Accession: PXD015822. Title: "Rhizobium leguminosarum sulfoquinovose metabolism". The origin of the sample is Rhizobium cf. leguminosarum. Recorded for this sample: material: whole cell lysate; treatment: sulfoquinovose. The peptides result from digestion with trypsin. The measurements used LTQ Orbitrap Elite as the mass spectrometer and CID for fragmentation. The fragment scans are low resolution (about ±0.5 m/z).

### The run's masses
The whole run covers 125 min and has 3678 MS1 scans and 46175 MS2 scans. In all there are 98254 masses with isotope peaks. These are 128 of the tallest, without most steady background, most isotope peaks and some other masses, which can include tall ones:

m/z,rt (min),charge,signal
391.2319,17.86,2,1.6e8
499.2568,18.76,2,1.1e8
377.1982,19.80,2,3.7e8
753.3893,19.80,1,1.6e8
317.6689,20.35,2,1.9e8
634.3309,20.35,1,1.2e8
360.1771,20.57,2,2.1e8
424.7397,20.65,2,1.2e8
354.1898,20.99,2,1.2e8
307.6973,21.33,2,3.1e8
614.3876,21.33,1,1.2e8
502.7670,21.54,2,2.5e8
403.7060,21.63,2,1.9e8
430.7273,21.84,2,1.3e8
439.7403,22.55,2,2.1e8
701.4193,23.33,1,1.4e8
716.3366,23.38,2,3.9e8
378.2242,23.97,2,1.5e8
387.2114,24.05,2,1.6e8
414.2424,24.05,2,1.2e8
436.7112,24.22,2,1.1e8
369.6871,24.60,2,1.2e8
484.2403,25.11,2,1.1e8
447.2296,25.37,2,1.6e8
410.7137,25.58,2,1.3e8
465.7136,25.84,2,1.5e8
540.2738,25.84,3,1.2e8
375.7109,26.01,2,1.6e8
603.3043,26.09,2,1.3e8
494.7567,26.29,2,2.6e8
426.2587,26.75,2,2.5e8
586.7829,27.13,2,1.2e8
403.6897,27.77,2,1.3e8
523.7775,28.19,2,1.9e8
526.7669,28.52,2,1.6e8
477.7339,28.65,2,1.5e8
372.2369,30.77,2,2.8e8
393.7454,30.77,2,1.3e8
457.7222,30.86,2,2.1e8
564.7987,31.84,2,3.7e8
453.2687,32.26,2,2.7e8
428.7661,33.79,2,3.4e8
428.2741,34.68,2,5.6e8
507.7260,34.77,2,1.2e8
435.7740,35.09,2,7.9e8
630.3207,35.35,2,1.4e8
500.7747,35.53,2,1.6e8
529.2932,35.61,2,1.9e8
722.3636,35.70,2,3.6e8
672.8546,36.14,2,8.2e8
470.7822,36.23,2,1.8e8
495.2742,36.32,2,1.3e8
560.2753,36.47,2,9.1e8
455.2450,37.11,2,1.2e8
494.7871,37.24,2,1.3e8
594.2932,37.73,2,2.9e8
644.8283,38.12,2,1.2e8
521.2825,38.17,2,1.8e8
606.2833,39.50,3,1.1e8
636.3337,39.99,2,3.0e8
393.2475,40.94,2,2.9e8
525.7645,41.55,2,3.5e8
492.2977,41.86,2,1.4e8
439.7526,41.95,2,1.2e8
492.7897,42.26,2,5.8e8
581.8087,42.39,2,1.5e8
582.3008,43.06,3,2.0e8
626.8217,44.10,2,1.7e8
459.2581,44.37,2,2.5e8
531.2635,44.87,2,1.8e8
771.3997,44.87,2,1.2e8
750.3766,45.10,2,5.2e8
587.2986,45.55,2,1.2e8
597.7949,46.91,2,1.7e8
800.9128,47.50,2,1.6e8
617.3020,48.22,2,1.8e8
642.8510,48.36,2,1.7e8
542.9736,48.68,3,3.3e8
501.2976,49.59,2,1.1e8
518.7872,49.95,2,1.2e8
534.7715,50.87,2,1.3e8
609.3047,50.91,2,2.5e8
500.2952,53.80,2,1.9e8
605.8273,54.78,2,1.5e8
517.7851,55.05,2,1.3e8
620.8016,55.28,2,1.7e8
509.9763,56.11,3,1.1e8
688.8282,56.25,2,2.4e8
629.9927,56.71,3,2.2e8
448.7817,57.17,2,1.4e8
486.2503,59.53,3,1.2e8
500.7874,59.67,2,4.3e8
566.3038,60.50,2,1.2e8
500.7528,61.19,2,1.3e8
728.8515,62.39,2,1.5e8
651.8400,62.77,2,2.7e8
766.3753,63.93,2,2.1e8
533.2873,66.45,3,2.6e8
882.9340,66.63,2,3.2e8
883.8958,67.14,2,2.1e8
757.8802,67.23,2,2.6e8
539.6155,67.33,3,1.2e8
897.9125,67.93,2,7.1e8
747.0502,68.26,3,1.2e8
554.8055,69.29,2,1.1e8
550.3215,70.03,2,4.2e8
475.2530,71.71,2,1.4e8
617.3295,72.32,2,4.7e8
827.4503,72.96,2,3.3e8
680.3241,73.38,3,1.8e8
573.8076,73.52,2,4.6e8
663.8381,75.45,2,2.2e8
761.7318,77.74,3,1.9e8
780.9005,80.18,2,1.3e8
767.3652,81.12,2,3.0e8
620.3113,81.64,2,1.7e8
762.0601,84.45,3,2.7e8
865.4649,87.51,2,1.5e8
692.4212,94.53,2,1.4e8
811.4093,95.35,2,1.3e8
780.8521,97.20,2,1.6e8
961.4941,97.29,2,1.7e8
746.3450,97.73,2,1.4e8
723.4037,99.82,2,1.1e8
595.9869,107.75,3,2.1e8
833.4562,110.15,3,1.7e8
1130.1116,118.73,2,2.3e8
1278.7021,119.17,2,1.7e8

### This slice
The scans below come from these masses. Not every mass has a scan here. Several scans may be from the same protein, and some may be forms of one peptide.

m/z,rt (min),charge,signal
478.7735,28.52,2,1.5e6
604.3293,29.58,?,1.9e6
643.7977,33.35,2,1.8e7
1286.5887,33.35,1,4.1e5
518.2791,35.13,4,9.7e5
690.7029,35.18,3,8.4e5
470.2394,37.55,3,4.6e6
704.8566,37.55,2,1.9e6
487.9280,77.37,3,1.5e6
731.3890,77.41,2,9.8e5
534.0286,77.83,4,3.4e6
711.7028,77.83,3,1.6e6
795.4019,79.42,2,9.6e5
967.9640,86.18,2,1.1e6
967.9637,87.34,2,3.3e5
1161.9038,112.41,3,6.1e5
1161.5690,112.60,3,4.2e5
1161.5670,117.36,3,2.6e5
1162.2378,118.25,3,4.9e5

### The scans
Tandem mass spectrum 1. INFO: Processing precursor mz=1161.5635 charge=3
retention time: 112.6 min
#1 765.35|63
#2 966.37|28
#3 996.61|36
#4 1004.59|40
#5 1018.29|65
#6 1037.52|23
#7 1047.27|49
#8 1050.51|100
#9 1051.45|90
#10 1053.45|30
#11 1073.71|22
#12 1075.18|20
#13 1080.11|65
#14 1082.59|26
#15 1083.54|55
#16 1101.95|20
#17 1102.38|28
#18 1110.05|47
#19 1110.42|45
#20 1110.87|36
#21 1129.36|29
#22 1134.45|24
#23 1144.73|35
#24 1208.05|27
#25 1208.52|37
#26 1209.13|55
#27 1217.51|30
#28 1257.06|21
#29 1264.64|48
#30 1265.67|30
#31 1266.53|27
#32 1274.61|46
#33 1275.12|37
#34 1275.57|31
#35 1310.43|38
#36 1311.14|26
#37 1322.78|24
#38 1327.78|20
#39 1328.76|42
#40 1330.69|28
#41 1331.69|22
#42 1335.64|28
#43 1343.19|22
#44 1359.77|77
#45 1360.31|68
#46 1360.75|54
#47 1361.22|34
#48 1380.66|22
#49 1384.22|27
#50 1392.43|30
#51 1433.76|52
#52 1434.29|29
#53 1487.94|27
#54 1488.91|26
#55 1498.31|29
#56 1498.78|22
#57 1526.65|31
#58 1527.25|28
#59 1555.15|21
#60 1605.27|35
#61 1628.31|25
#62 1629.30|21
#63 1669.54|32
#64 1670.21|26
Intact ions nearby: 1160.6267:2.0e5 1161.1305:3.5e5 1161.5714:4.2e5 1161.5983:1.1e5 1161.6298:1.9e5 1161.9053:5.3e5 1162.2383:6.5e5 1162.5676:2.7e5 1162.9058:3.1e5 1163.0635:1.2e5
Rank 1: VEPLAAEIGATLVGHC(cam)DVADEATIDAVFENVEK (likely)
Marked peaks: 765.35 [y6], 1050.51 [y9], 1053.45 [y30 3+], 1110.05 [y20 2+ or b22 2+], 1217.51 [b24 2+], 1264.64 [y11], 1265.67 [y11 isotope], 1274.61 [b25 2+], 1310.43 [b26 2+], 1330.69 [y25 2+], 1335.64 [y12], 1359.77 [b27 2+], 1555.15 [b30 2+]

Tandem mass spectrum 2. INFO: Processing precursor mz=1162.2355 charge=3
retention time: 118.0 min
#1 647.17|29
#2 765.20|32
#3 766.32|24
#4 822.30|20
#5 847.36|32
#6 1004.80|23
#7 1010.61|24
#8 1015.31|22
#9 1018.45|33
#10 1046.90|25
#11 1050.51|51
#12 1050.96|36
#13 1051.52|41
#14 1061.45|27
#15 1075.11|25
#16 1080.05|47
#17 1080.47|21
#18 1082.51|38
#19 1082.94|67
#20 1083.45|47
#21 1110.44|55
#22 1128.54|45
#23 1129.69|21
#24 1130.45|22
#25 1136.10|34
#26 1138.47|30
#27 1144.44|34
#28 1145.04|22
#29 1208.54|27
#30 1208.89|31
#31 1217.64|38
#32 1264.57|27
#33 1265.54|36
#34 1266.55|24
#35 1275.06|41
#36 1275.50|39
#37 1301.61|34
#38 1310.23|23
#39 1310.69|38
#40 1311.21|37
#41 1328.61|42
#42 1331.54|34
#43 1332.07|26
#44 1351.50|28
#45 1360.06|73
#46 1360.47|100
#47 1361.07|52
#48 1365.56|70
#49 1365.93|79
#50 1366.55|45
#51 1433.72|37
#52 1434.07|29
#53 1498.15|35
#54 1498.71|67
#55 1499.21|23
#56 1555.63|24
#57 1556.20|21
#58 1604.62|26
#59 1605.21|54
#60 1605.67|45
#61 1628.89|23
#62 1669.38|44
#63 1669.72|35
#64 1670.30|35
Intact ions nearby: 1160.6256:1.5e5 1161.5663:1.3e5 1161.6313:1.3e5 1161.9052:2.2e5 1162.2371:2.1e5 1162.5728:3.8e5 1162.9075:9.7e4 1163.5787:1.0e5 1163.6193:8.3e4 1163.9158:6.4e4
Rank 1: VEPLAAEIGATLVGHC(cam)DVADEATIDAVFEN(deam)VEK isolated at M+1 (toss-up); or VEPLAAEIGATLVGHC(cam)DVADEATIDAVFENVEK isolated at M+2 (long shot)
The extra dalton could be deamidation or an isotope peak.
Marked peaks (first sequence): 1110.44 [y20 2+ or b22 2+], 1264.57 [b13], 1265.54 [y11], 1266.55 [y11 isotope], 1275.06 [b25 2+], 1310.23 [b26 2+], 1331.54 [y25 2+], 1360.06 [b27 2+], 1498.15 [b29 2+], 1555.63 [b30 2+], 1605.21 [b31 2+], 1669.38 [b32 2+]

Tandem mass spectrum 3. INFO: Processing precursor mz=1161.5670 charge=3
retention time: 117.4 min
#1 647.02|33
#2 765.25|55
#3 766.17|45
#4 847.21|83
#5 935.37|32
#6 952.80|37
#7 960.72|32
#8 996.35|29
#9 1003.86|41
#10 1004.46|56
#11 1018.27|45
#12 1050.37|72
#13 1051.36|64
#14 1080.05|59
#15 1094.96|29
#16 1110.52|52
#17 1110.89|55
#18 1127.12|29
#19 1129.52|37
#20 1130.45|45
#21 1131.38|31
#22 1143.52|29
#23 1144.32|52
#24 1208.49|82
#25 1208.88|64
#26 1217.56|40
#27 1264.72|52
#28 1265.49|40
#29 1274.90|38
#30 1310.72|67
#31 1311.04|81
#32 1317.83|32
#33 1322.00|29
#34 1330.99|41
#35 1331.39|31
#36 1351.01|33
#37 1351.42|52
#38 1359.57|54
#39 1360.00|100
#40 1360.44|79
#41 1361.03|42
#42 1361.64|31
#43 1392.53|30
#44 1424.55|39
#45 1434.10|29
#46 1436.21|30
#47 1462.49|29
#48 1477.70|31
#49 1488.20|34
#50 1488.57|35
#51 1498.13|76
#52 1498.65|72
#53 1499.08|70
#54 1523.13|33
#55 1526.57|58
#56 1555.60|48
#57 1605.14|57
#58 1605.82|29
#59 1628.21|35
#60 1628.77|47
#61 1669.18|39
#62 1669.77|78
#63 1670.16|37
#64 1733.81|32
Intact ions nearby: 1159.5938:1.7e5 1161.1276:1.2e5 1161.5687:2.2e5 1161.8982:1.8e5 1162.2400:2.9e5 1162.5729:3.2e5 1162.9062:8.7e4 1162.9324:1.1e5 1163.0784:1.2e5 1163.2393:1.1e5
Rank 1: VEPLAAEIGATLVGHC(cam)DVADEATIDAVFENVEK (toss-up)
Marked peaks: 765.25 [y6], 935.37 [y8], 952.80 [b19 2+], 1050.37 [y9], 1217.56 [b24 2+], 1264.72 [y11 or b13], 1274.90 [b25 2+], 1330.99 [y25 2+], 1360.00 [b27 2+], 1498.13 [b29 2+], 1523.13 [y29 2+], 1628.21 [y31 2+], 1669.18 [b32 2+], 1733.81 [b17]

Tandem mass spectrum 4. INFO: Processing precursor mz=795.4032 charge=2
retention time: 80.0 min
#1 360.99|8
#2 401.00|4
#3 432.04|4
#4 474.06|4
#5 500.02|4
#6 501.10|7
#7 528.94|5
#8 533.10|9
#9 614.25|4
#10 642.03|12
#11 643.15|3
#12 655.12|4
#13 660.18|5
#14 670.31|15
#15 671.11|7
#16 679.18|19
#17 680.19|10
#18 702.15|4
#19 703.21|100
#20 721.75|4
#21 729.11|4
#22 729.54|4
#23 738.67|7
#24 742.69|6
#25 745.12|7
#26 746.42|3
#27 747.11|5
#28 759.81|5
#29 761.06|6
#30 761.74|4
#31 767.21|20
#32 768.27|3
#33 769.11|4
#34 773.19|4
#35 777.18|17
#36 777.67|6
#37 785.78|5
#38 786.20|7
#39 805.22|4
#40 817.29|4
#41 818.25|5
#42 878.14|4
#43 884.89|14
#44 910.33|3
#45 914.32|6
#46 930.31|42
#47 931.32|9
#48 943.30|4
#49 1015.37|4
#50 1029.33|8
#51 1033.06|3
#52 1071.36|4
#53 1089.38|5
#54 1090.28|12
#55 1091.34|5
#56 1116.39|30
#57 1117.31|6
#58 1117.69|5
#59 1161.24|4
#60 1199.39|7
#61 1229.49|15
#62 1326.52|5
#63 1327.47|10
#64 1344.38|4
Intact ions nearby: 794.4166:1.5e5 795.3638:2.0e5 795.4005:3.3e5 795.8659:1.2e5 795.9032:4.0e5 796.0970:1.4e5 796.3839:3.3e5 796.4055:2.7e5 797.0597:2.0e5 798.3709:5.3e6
Rank 1: TMQISVYSFTSVAR (near certain)
Marked peaks: 360.99 [b3], 432.04 [y4], 474.06 [b4], 533.10 [y5], 642.03 [b6-H2O], 660.18 [b6], 670.31 [y12-H2O 2+], 679.18 [y12 2+], 680.19 [y6], 767.21 [y7], 768.27 [y7 isotope], 786.20 [precursor-H2O 2+], 805.22 [b7-H2O], 910.33 [b8], 930.31 [y8], 931.32 [y8 isotope], 1029.33 [y9], 1116.39 [y10], 1117.31 [y10 isotope], 1229.49 [y11], 1326.52 [b12-H2O], 1327.47 [b12-NH3]

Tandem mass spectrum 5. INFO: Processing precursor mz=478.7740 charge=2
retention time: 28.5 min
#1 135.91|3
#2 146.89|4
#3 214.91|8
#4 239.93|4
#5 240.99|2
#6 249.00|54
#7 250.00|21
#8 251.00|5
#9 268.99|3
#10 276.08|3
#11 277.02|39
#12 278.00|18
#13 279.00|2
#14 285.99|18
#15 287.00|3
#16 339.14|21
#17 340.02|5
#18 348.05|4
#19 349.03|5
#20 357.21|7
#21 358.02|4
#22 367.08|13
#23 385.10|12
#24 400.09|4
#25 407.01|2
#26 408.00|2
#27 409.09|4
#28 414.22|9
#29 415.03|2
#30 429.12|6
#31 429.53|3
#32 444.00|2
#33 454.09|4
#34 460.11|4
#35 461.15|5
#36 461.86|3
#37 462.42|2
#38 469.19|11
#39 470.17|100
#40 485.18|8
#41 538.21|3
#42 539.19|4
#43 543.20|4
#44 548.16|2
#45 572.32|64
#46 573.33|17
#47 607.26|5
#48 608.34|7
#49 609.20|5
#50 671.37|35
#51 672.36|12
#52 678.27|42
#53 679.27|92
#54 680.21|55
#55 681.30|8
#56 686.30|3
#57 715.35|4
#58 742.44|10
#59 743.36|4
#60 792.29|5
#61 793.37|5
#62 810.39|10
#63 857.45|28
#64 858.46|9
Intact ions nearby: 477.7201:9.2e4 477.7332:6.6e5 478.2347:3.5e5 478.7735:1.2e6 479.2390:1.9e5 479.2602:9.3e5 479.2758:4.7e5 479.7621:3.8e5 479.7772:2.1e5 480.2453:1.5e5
Rank 1: VN(deam)AVSAGPIK (near certain)
Marked peaks: 214.91 [b2], 268.99 [b3-NH3], 285.99 [b3], 339.14 [y3-H2O], 367.08 [b4-H2O], 385.10 [b4], 414.22 [y4], 415.03 [y4 isotope], 454.09 [b5-H2O], 485.18 [y5], 543.20 [b6], 572.32 [y6], 573.33 [y6 isotope], 671.37 [y7], 672.36 [y7 isotope], 679.27 [b8-H2O], 742.44 [y8], 743.36 [y8 isotope], 792.29 [b9-H2O], 810.39 [b9], 857.45 [y9], 858.46 [y9 isotope]

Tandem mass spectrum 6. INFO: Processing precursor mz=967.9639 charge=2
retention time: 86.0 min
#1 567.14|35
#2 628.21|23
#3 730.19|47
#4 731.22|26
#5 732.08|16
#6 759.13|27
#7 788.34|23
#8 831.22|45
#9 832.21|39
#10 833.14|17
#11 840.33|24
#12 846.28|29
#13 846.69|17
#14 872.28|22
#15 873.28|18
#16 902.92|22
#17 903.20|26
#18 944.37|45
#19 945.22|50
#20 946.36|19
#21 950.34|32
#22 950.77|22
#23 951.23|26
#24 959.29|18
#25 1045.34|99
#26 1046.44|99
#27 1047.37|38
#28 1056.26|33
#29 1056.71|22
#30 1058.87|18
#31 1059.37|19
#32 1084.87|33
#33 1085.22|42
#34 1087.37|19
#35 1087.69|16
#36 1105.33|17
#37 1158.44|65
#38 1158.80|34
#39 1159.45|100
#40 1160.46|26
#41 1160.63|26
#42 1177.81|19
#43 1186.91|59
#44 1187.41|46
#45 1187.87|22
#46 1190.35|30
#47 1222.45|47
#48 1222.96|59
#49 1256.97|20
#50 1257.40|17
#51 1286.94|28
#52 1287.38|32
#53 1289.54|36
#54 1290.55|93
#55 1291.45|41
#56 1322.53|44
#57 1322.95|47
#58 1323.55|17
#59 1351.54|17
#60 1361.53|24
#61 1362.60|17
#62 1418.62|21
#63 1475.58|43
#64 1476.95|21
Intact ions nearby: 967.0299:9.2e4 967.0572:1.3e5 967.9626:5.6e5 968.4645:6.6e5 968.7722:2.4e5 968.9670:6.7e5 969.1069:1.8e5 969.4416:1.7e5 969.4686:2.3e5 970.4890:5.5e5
Rank 1: LMTDGGAMLTLTYYGAEK (very likely)
Marked peaks: 567.14 [y5], 628.21 [b7-H2O], 730.19 [y6], 731.22 [y6 isotope], 759.13 [b8-H2O], 831.22 [y7], 872.28 [b9-H2O], 944.37 [y8], 1045.34 [y9], 1158.44 [y10], 1187.41 [b12-H2O], 1289.54 [y11]

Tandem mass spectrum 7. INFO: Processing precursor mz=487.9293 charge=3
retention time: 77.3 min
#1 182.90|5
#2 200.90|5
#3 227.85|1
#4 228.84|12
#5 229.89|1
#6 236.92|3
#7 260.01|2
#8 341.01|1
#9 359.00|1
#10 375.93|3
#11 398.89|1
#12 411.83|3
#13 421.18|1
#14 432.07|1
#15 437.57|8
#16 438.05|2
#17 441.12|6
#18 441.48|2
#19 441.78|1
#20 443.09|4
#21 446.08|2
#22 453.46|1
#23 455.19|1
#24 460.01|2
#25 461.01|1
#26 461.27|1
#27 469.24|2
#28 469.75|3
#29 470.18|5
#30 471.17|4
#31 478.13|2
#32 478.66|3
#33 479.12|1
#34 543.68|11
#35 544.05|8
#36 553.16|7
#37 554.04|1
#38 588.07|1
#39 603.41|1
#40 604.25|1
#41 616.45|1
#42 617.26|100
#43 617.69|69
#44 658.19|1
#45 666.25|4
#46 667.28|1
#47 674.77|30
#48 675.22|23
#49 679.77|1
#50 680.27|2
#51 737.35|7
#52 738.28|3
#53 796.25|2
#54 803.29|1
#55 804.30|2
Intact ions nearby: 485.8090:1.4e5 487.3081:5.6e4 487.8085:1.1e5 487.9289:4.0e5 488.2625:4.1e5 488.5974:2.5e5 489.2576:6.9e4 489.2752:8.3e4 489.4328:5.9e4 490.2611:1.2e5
Rank 1: IDFLVHAIGFSDK (toss-up); or LDFIVHAIGFSDK (toss-up)
The I/L forms fit the peaks equally well.
Marked peaks (first sequence): 228.84 [b2], 437.57 [y8 2+], 543.68 [y10 2+], 553.16 [y5], 554.04 [y5 isotope], 617.26 [y11 2+], 666.25 [y6], 667.28 [y6 isotope], 674.77 [y12 2+], 737.35 [y7], 738.28 [y7 isotope]

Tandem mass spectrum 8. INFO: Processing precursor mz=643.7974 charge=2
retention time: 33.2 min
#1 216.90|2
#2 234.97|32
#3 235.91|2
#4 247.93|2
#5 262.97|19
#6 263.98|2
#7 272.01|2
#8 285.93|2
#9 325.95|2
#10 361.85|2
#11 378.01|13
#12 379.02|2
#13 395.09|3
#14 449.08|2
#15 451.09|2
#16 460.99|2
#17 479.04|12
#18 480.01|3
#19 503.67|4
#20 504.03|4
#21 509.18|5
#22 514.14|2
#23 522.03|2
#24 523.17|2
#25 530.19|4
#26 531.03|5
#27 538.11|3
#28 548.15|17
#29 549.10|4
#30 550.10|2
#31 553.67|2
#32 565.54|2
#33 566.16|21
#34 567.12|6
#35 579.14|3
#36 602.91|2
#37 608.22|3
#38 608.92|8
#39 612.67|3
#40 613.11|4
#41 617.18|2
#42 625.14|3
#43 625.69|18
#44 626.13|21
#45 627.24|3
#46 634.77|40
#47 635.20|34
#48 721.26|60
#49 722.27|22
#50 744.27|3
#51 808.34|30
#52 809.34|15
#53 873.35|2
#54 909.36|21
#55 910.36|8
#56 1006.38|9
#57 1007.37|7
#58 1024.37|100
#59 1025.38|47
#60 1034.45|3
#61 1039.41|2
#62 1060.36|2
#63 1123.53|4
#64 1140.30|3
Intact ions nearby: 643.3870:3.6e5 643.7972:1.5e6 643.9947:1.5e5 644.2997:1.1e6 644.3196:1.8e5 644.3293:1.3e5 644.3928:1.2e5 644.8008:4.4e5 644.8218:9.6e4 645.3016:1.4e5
Rank 1: YVDTSPDNFTK (near certain)
Marked peaks: 234.97 [a2], 247.93 [y2], 262.97 [b2], 378.01 [b3], 379.02 [b3 isotope], 395.09 [y3], 460.99 [b4-H2O], 479.04 [b4], 480.01 [b4 isotope], 503.67 [y9-H2O 2+], 509.18 [y4], 548.15 [b5-H2O], 549.10 [b5-H2O isotope], 566.16 [b5], 567.12 [b5 isotope], 634.77 [precursor-H2O 2+], 721.26 [y6], 722.27 [y6 isotope], 808.34 [y7], 809.34 [y7 isotope], 909.36 [y8], 910.36 [y8 isotope], 1006.38 [y9-H2O], 1024.37 [y9], 1025.38 [y9 isotope], 1039.41 [b9], 1123.53 [y10], 1140.30 [b10]

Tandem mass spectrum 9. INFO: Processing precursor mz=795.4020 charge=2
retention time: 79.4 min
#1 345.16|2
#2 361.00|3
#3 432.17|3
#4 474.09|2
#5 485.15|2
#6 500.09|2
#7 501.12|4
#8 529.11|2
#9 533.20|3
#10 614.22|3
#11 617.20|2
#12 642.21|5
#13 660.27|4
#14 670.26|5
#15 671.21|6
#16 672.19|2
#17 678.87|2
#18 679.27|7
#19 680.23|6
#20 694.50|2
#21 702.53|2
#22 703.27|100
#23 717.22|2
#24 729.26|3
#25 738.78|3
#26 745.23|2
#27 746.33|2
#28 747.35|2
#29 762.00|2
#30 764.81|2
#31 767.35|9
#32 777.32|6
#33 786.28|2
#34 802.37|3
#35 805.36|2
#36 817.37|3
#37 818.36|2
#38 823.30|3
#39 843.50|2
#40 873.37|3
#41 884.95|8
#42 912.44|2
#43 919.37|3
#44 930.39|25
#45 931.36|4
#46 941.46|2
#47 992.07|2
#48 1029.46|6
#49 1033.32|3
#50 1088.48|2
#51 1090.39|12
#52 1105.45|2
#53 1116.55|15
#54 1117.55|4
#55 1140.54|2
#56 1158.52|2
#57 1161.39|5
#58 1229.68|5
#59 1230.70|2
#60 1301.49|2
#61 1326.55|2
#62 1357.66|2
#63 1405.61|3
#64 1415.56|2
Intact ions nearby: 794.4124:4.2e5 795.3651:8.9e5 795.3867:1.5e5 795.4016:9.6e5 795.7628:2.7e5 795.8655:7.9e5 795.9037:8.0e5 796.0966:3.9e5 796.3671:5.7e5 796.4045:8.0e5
Same precursor as scan 4. The peaks in common include that scan's b3, b6, y4, y7, y8, y10, y11 and y12 2+.
Rank 1: TMQISVYSFTSVAR (near certain)
Marked peaks: 345.16 [y3], 361.00 [b3], 432.17 [y4], 642.21 [b6-H2O], 660.27 [b6], 679.27 [y12 2+], 767.35 [y7], 805.36 [b7-H2O], 823.30 [b7], 930.39 [y8], 931.36 [y8 isotope], 1116.55 [y10], 1117.55 [y10 isotope], 1158.52 [b10], 1229.68 [y11], 1230.70 [y11 isotope], 1326.55 [b12-H2O], 1415.56 [b13]

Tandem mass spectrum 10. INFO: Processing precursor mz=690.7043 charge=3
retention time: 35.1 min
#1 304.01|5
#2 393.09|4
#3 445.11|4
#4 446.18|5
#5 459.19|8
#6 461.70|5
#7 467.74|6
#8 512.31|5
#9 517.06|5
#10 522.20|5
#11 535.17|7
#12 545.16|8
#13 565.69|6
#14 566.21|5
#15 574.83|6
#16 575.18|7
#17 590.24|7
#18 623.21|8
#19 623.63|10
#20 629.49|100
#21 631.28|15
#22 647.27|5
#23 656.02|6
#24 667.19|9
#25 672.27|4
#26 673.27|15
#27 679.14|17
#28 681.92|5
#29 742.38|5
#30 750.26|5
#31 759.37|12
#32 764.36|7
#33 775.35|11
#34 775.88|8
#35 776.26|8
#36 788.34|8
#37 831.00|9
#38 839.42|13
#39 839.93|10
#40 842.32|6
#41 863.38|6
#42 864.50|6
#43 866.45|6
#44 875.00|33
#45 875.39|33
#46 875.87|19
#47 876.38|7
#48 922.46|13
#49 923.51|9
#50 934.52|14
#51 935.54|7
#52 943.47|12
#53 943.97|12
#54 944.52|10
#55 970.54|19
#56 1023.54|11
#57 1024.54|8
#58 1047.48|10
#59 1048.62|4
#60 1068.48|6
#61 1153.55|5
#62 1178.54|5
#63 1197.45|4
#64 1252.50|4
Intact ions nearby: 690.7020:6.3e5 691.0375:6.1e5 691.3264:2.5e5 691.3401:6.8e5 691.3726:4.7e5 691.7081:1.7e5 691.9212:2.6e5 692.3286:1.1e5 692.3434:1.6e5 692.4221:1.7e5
Rank 1: AIHAQGGEVALTYQGDALKK (near certain)
Marked peaks: 393.09 [b4], 461.70 [y8 2+], 467.74 [b10 2+], 512.31 [y9 2+], 574.83 [b12 2+], 629.49 [y18 3+], 631.28 [y6], 647.27 [b13-H2O 2+], 667.19 [y19 3+], 742.38 [y7-NH3], 759.37 [y7], 764.36 [b8], 775.35 [y15 2+], 839.42 [y16 2+], 863.38 [b9], 875.00 [y17 2+], 922.46 [y8], 923.51 [y8 isotope], 934.52 [b10 or y18-H2O 2+], 943.97 [y18 2+], 1023.54 [y9], 1024.54 [y9 isotope], 1047.48 [b11], 1048.62 [b11 isotope]

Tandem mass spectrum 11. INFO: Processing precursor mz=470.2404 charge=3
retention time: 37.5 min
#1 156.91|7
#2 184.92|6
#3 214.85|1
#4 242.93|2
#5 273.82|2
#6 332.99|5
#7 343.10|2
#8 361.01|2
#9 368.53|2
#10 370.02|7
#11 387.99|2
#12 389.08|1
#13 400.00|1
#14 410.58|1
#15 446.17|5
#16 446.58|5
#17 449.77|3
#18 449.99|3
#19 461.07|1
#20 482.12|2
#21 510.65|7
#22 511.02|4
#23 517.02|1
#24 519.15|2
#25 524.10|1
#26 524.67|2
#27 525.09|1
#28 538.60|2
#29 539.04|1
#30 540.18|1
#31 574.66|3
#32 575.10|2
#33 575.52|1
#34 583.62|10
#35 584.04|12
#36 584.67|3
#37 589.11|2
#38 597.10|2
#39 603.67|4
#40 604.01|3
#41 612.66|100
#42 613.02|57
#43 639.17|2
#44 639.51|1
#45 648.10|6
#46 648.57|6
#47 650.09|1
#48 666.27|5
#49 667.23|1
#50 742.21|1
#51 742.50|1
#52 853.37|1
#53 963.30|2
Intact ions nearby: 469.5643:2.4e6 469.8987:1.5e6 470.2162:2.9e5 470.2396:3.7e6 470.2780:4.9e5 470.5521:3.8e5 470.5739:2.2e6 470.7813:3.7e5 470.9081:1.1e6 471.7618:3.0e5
Rank 1: AIGFSDKDELTGR (near certain)
Marked peaks: 184.92 [b2], 332.99 [y3], 446.17 [y4], 446.58 [y12 3+], 482.12 [b9 2+], 510.65 [y9 2+], 538.60 [b10 2+], 584.04 [y10 2+], 589.11 [b11 2+], 603.67 [y11-H2O 2+], 612.66 [y11 2+]

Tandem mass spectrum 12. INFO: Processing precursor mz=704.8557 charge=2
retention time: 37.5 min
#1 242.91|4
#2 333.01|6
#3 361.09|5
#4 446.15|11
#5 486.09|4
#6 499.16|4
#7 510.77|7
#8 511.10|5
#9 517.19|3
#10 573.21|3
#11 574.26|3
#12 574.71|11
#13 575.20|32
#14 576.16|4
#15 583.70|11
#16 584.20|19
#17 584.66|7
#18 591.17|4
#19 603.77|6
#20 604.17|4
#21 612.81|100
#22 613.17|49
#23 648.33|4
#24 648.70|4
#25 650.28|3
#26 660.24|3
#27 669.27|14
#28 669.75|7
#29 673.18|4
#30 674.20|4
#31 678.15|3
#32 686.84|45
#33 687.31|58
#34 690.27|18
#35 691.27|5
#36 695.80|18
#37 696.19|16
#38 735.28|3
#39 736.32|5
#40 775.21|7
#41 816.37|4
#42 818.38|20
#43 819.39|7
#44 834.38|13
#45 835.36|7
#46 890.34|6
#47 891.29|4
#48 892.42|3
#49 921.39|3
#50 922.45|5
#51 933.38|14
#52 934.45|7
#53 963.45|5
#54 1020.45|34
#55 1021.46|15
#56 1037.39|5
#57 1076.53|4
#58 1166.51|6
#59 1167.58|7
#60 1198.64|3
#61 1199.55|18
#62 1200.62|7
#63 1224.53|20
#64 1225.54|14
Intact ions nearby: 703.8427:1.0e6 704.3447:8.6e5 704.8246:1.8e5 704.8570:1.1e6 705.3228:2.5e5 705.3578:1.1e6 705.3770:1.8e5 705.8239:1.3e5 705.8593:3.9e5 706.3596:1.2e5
Same neutral mass as scan 11, in a different charge state and at about the same time. Shared peaks include that scan's y3, y4, y9 2+, y10 2+ and y11 2+.
Rank 1: AIGFSDKDELTGR (near certain)
Marked peaks: 333.01 [y3], 361.09 [a4], 446.15 [y4], 510.77 [y9 2+], 573.21 [b6-H2O], 575.20 [y5], 576.16 [y5 isotope], 584.20 [y10 2+], 591.17 [b6], 612.81 [y11 2+], 669.27 [y12 2+], 673.18 [y6-NH3], 690.27 [y6], 691.27 [y6 isotope], 695.80 [precursor-H2O 2+], 816.37 [b8-H2O], 818.38 [y7], 819.39 [y7 isotope], 834.38 [b8], 835.36 [b8 isotope], 933.38 [y8], 934.45 [y8 isotope], 963.45 [b9], 1020.45 [y9], 1021.46 [y9 isotope], 1076.53 [b10], 1167.58 [y10], 1224.53 [y11], 1225.54 [y11 isotope]

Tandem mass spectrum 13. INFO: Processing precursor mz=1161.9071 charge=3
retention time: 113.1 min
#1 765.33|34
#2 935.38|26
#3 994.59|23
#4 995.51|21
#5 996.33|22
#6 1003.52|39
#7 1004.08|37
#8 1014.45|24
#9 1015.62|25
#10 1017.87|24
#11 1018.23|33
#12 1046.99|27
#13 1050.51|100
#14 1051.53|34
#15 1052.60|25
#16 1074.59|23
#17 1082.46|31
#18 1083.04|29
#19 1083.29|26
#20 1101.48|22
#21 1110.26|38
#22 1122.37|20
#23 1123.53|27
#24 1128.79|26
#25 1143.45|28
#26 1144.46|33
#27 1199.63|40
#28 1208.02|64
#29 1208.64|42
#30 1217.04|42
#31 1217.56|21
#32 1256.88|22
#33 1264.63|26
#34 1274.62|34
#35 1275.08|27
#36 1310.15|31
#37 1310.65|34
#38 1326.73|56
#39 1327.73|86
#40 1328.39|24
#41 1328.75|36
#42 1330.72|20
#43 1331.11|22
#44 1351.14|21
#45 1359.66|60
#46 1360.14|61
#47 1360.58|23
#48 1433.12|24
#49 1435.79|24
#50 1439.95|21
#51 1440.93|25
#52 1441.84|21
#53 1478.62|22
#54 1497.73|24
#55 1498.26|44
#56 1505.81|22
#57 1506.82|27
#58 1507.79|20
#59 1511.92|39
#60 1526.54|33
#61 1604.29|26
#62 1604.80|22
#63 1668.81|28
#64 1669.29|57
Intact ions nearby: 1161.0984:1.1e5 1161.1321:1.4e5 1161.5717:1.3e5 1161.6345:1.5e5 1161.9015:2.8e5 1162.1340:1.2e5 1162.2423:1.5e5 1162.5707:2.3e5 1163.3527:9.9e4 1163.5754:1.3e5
Rank 1: VEPLAAEIGATLVGHC(cam)DVADEATIDAVFENVEK isolated at M+1 (very likely)
Marked peaks: 765.33 [y6], 935.38 [y8], 1015.62 [y29 3+], 1050.51 [y9], 1051.53 [y9 isotope], 1074.59 [b21 2+], 1110.26 [b22 2+ or y20 2+], 1128.79 [y32 3+], 1217.04 [b24 2+], 1264.63 [y11 or b13], 1274.62 [b25 2+], 1310.15 [b26 2+], 1331.11 [y25 2+], 1360.14 [b27 2+], 1433.12 [b28 2+], 1497.73 [b29 2+], 1604.29 [b31 2+], 1669.29 [b32 2+]

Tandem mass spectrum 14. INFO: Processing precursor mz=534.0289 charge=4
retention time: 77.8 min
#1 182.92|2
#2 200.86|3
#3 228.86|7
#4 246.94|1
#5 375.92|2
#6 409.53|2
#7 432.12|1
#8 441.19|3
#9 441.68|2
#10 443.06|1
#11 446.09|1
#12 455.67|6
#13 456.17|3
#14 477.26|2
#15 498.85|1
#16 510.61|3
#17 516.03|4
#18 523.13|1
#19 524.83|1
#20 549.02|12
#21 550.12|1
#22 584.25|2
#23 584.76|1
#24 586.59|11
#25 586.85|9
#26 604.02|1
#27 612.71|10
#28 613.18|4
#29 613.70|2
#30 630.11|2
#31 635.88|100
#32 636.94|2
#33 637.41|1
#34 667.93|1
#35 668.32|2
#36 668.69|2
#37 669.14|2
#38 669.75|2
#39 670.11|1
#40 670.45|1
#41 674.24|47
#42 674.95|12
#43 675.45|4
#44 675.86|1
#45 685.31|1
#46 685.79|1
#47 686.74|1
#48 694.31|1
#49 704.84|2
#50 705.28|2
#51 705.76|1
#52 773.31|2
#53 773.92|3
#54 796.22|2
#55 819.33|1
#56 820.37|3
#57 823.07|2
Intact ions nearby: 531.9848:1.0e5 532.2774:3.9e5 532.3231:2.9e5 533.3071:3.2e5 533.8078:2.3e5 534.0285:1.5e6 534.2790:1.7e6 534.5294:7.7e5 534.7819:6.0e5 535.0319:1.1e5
Rank 1: IDFLVHAIGFSDKDELTGR (near certain)
Marked peaks: 516.03 [y14 3+], 586.59 [y16 3+], 612.71 [y11 2+], 635.88 [y17 3+], 674.24 [y18 3+], 773.31 [y14 2+]

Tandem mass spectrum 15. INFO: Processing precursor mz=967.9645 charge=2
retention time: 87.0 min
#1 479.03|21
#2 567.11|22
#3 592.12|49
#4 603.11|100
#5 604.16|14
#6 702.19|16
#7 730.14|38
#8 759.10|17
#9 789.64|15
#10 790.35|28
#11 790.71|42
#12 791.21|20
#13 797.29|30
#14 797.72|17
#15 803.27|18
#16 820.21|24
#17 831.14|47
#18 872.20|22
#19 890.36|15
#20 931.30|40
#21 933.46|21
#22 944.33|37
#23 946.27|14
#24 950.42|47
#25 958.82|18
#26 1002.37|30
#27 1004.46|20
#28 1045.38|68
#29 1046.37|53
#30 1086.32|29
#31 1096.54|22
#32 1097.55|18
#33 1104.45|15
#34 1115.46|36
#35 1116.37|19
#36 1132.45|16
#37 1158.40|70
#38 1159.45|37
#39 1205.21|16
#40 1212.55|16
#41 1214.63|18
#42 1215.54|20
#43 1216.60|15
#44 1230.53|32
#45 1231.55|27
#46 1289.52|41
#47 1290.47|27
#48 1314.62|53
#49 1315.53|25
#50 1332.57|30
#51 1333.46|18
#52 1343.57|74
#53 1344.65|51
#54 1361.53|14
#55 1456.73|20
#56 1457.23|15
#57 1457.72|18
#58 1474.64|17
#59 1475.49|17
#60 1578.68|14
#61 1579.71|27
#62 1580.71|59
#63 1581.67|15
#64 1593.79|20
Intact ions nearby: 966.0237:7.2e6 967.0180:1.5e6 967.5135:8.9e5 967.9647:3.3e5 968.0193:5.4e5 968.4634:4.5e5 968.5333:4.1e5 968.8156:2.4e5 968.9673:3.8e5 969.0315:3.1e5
Same precursor as scan 6. Recurring here: that scan's y5, y6, y7, y8, y9, y10 and y11.
Rank 1: LMTDGGAMLTLTYYGAEK (very likely)
Marked peaks: 567.11 [y5], 730.14 [y6], 759.10 [b8-H2O], 831.14 [y7], 872.20 [b9-H2O], 890.36 [b9], 944.33 [y8], 958.82 [precursor-H2O 2+], 1045.38 [y9], 1046.37 [y9 isotope], 1086.32 [b11-H2O], 1104.45 [b11], 1158.40 [y10], 1159.45 [y10 isotope], 1289.52 [y11], 1290.47 [y11 isotope], 1474.64 [y14], 1475.49 [y14 isotope]

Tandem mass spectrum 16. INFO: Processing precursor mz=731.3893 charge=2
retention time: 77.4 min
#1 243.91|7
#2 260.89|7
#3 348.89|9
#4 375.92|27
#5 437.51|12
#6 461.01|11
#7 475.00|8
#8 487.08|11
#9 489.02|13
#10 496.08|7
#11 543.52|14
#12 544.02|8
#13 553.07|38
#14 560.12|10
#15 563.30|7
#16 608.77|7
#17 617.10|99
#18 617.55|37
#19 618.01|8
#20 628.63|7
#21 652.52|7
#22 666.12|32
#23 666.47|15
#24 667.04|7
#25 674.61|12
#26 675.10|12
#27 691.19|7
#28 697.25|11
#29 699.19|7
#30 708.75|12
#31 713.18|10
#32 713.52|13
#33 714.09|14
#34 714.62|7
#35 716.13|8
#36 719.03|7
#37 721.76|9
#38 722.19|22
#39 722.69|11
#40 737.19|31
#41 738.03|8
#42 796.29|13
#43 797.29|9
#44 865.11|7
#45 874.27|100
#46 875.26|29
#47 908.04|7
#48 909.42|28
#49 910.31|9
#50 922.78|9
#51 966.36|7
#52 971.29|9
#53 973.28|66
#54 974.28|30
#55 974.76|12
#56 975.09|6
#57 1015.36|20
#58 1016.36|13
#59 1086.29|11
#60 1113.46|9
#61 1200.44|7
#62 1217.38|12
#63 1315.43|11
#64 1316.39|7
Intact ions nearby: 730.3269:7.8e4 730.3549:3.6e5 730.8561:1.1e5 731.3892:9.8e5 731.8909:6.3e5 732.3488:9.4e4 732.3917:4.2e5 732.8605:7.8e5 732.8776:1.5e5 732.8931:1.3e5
Rank 1: IDFLVHAIGFSDK (toss-up); or LDFIVHAIGFSDK (toss-up)
The I/L forms fit the peaks equally well.
Marked peaks (first sequence): 243.91 [y2-H2O], 348.89 [y3], 375.92 [b3], 437.51 [y8 2+], 461.01 [a4], 487.08 [y9 2+], 489.02 [b4], 496.08 [y4], 553.07 [y5], 560.12 [a5], 617.10 [y11 2+], 666.12 [y6], 674.61 [y12 2+], 697.25 [a6], 722.19 [precursor-H2O 2+], 737.19 [y7], 738.03 [y7 isotope], 796.29 [b7], 874.27 [y8], 875.26 [y8 isotope], 909.42 [b8], 910.31 [b8 isotope], 966.36 [b9], 973.28 [y9], 974.28 [y9 isotope], 1086.29 [y10], 1113.46 [b10], 1200.44 [b11], 1315.43 [b12], 1316.39 [b12 isotope]

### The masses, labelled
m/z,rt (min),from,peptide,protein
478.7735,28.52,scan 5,VN(deam)AVSAGPIK,fabI
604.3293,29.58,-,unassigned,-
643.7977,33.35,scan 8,YVDTSPDNFTK,fabI
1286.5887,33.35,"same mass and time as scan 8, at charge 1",YVDTSPDNFTK,fabI
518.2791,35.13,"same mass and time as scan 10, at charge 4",AIHAQGGEVALTYQGDALKK,fabI
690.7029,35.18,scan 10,AIHAQGGEVALTYQGDALKK,fabI
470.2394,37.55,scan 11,AIGFSDKDELTGR,fabI
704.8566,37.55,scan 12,AIGFSDKDELTGR,fabI
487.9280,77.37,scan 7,IDFLVHAIGFSDK (I or L uncertain),fabI
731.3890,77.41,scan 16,IDFLVHAIGFSDK (I or L uncertain),fabI
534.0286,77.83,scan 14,IDFLVHAIGFSDKDELTGR,fabI
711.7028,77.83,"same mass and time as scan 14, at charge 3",IDFLVHAIGFSDKDELTGR,fabI
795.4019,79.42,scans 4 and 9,TMQISVYSFTSVAR,fabI
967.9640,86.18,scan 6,LMTDGGAMLTLTYYGAEK,fabI
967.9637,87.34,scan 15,LMTDGGAMLTLTYYGAEK,fabI
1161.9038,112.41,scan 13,VEPLAAEIGATLVGHC(cam)DVADEATIDAVFENVEK isolated at M+1,fabI (or a close relative)
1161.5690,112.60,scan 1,VEPLAAEIGATLVGHC(cam)DVADEATIDAVFENVEK (uncertain),"fabI (or a close relative), if the peptide is right"
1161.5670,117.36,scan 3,VEPLAAEIGATLVGHC(cam)DVADEATIDAVFENVEK (uncertain),"fabI (or a close relative), if the peptide is right"
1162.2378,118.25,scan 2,VEPLAAEIGATLVGHC(cam)DVADEATIDAVFEN(deam)VEK isolated at M+1 (only a guess),"fabI (or a close relative), if the peptide is right"

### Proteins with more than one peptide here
- Scans 4, 5, 6, 7, 8, 9, 10, 11, 12, 13, 14, 15 and 16: 9 peptides of Enoyl-[acyl-carrier-protein] reductase [NADH] (fabI, A0A444HUD9, Rhizobium leguminosarum). These scans cover residues 31-50, 52-84, 89-132, 137-154 and 187-196 of its 272 residues. 1 of the peptides could also come from a close relative. Scans 1, 2 and 3 may belong here too.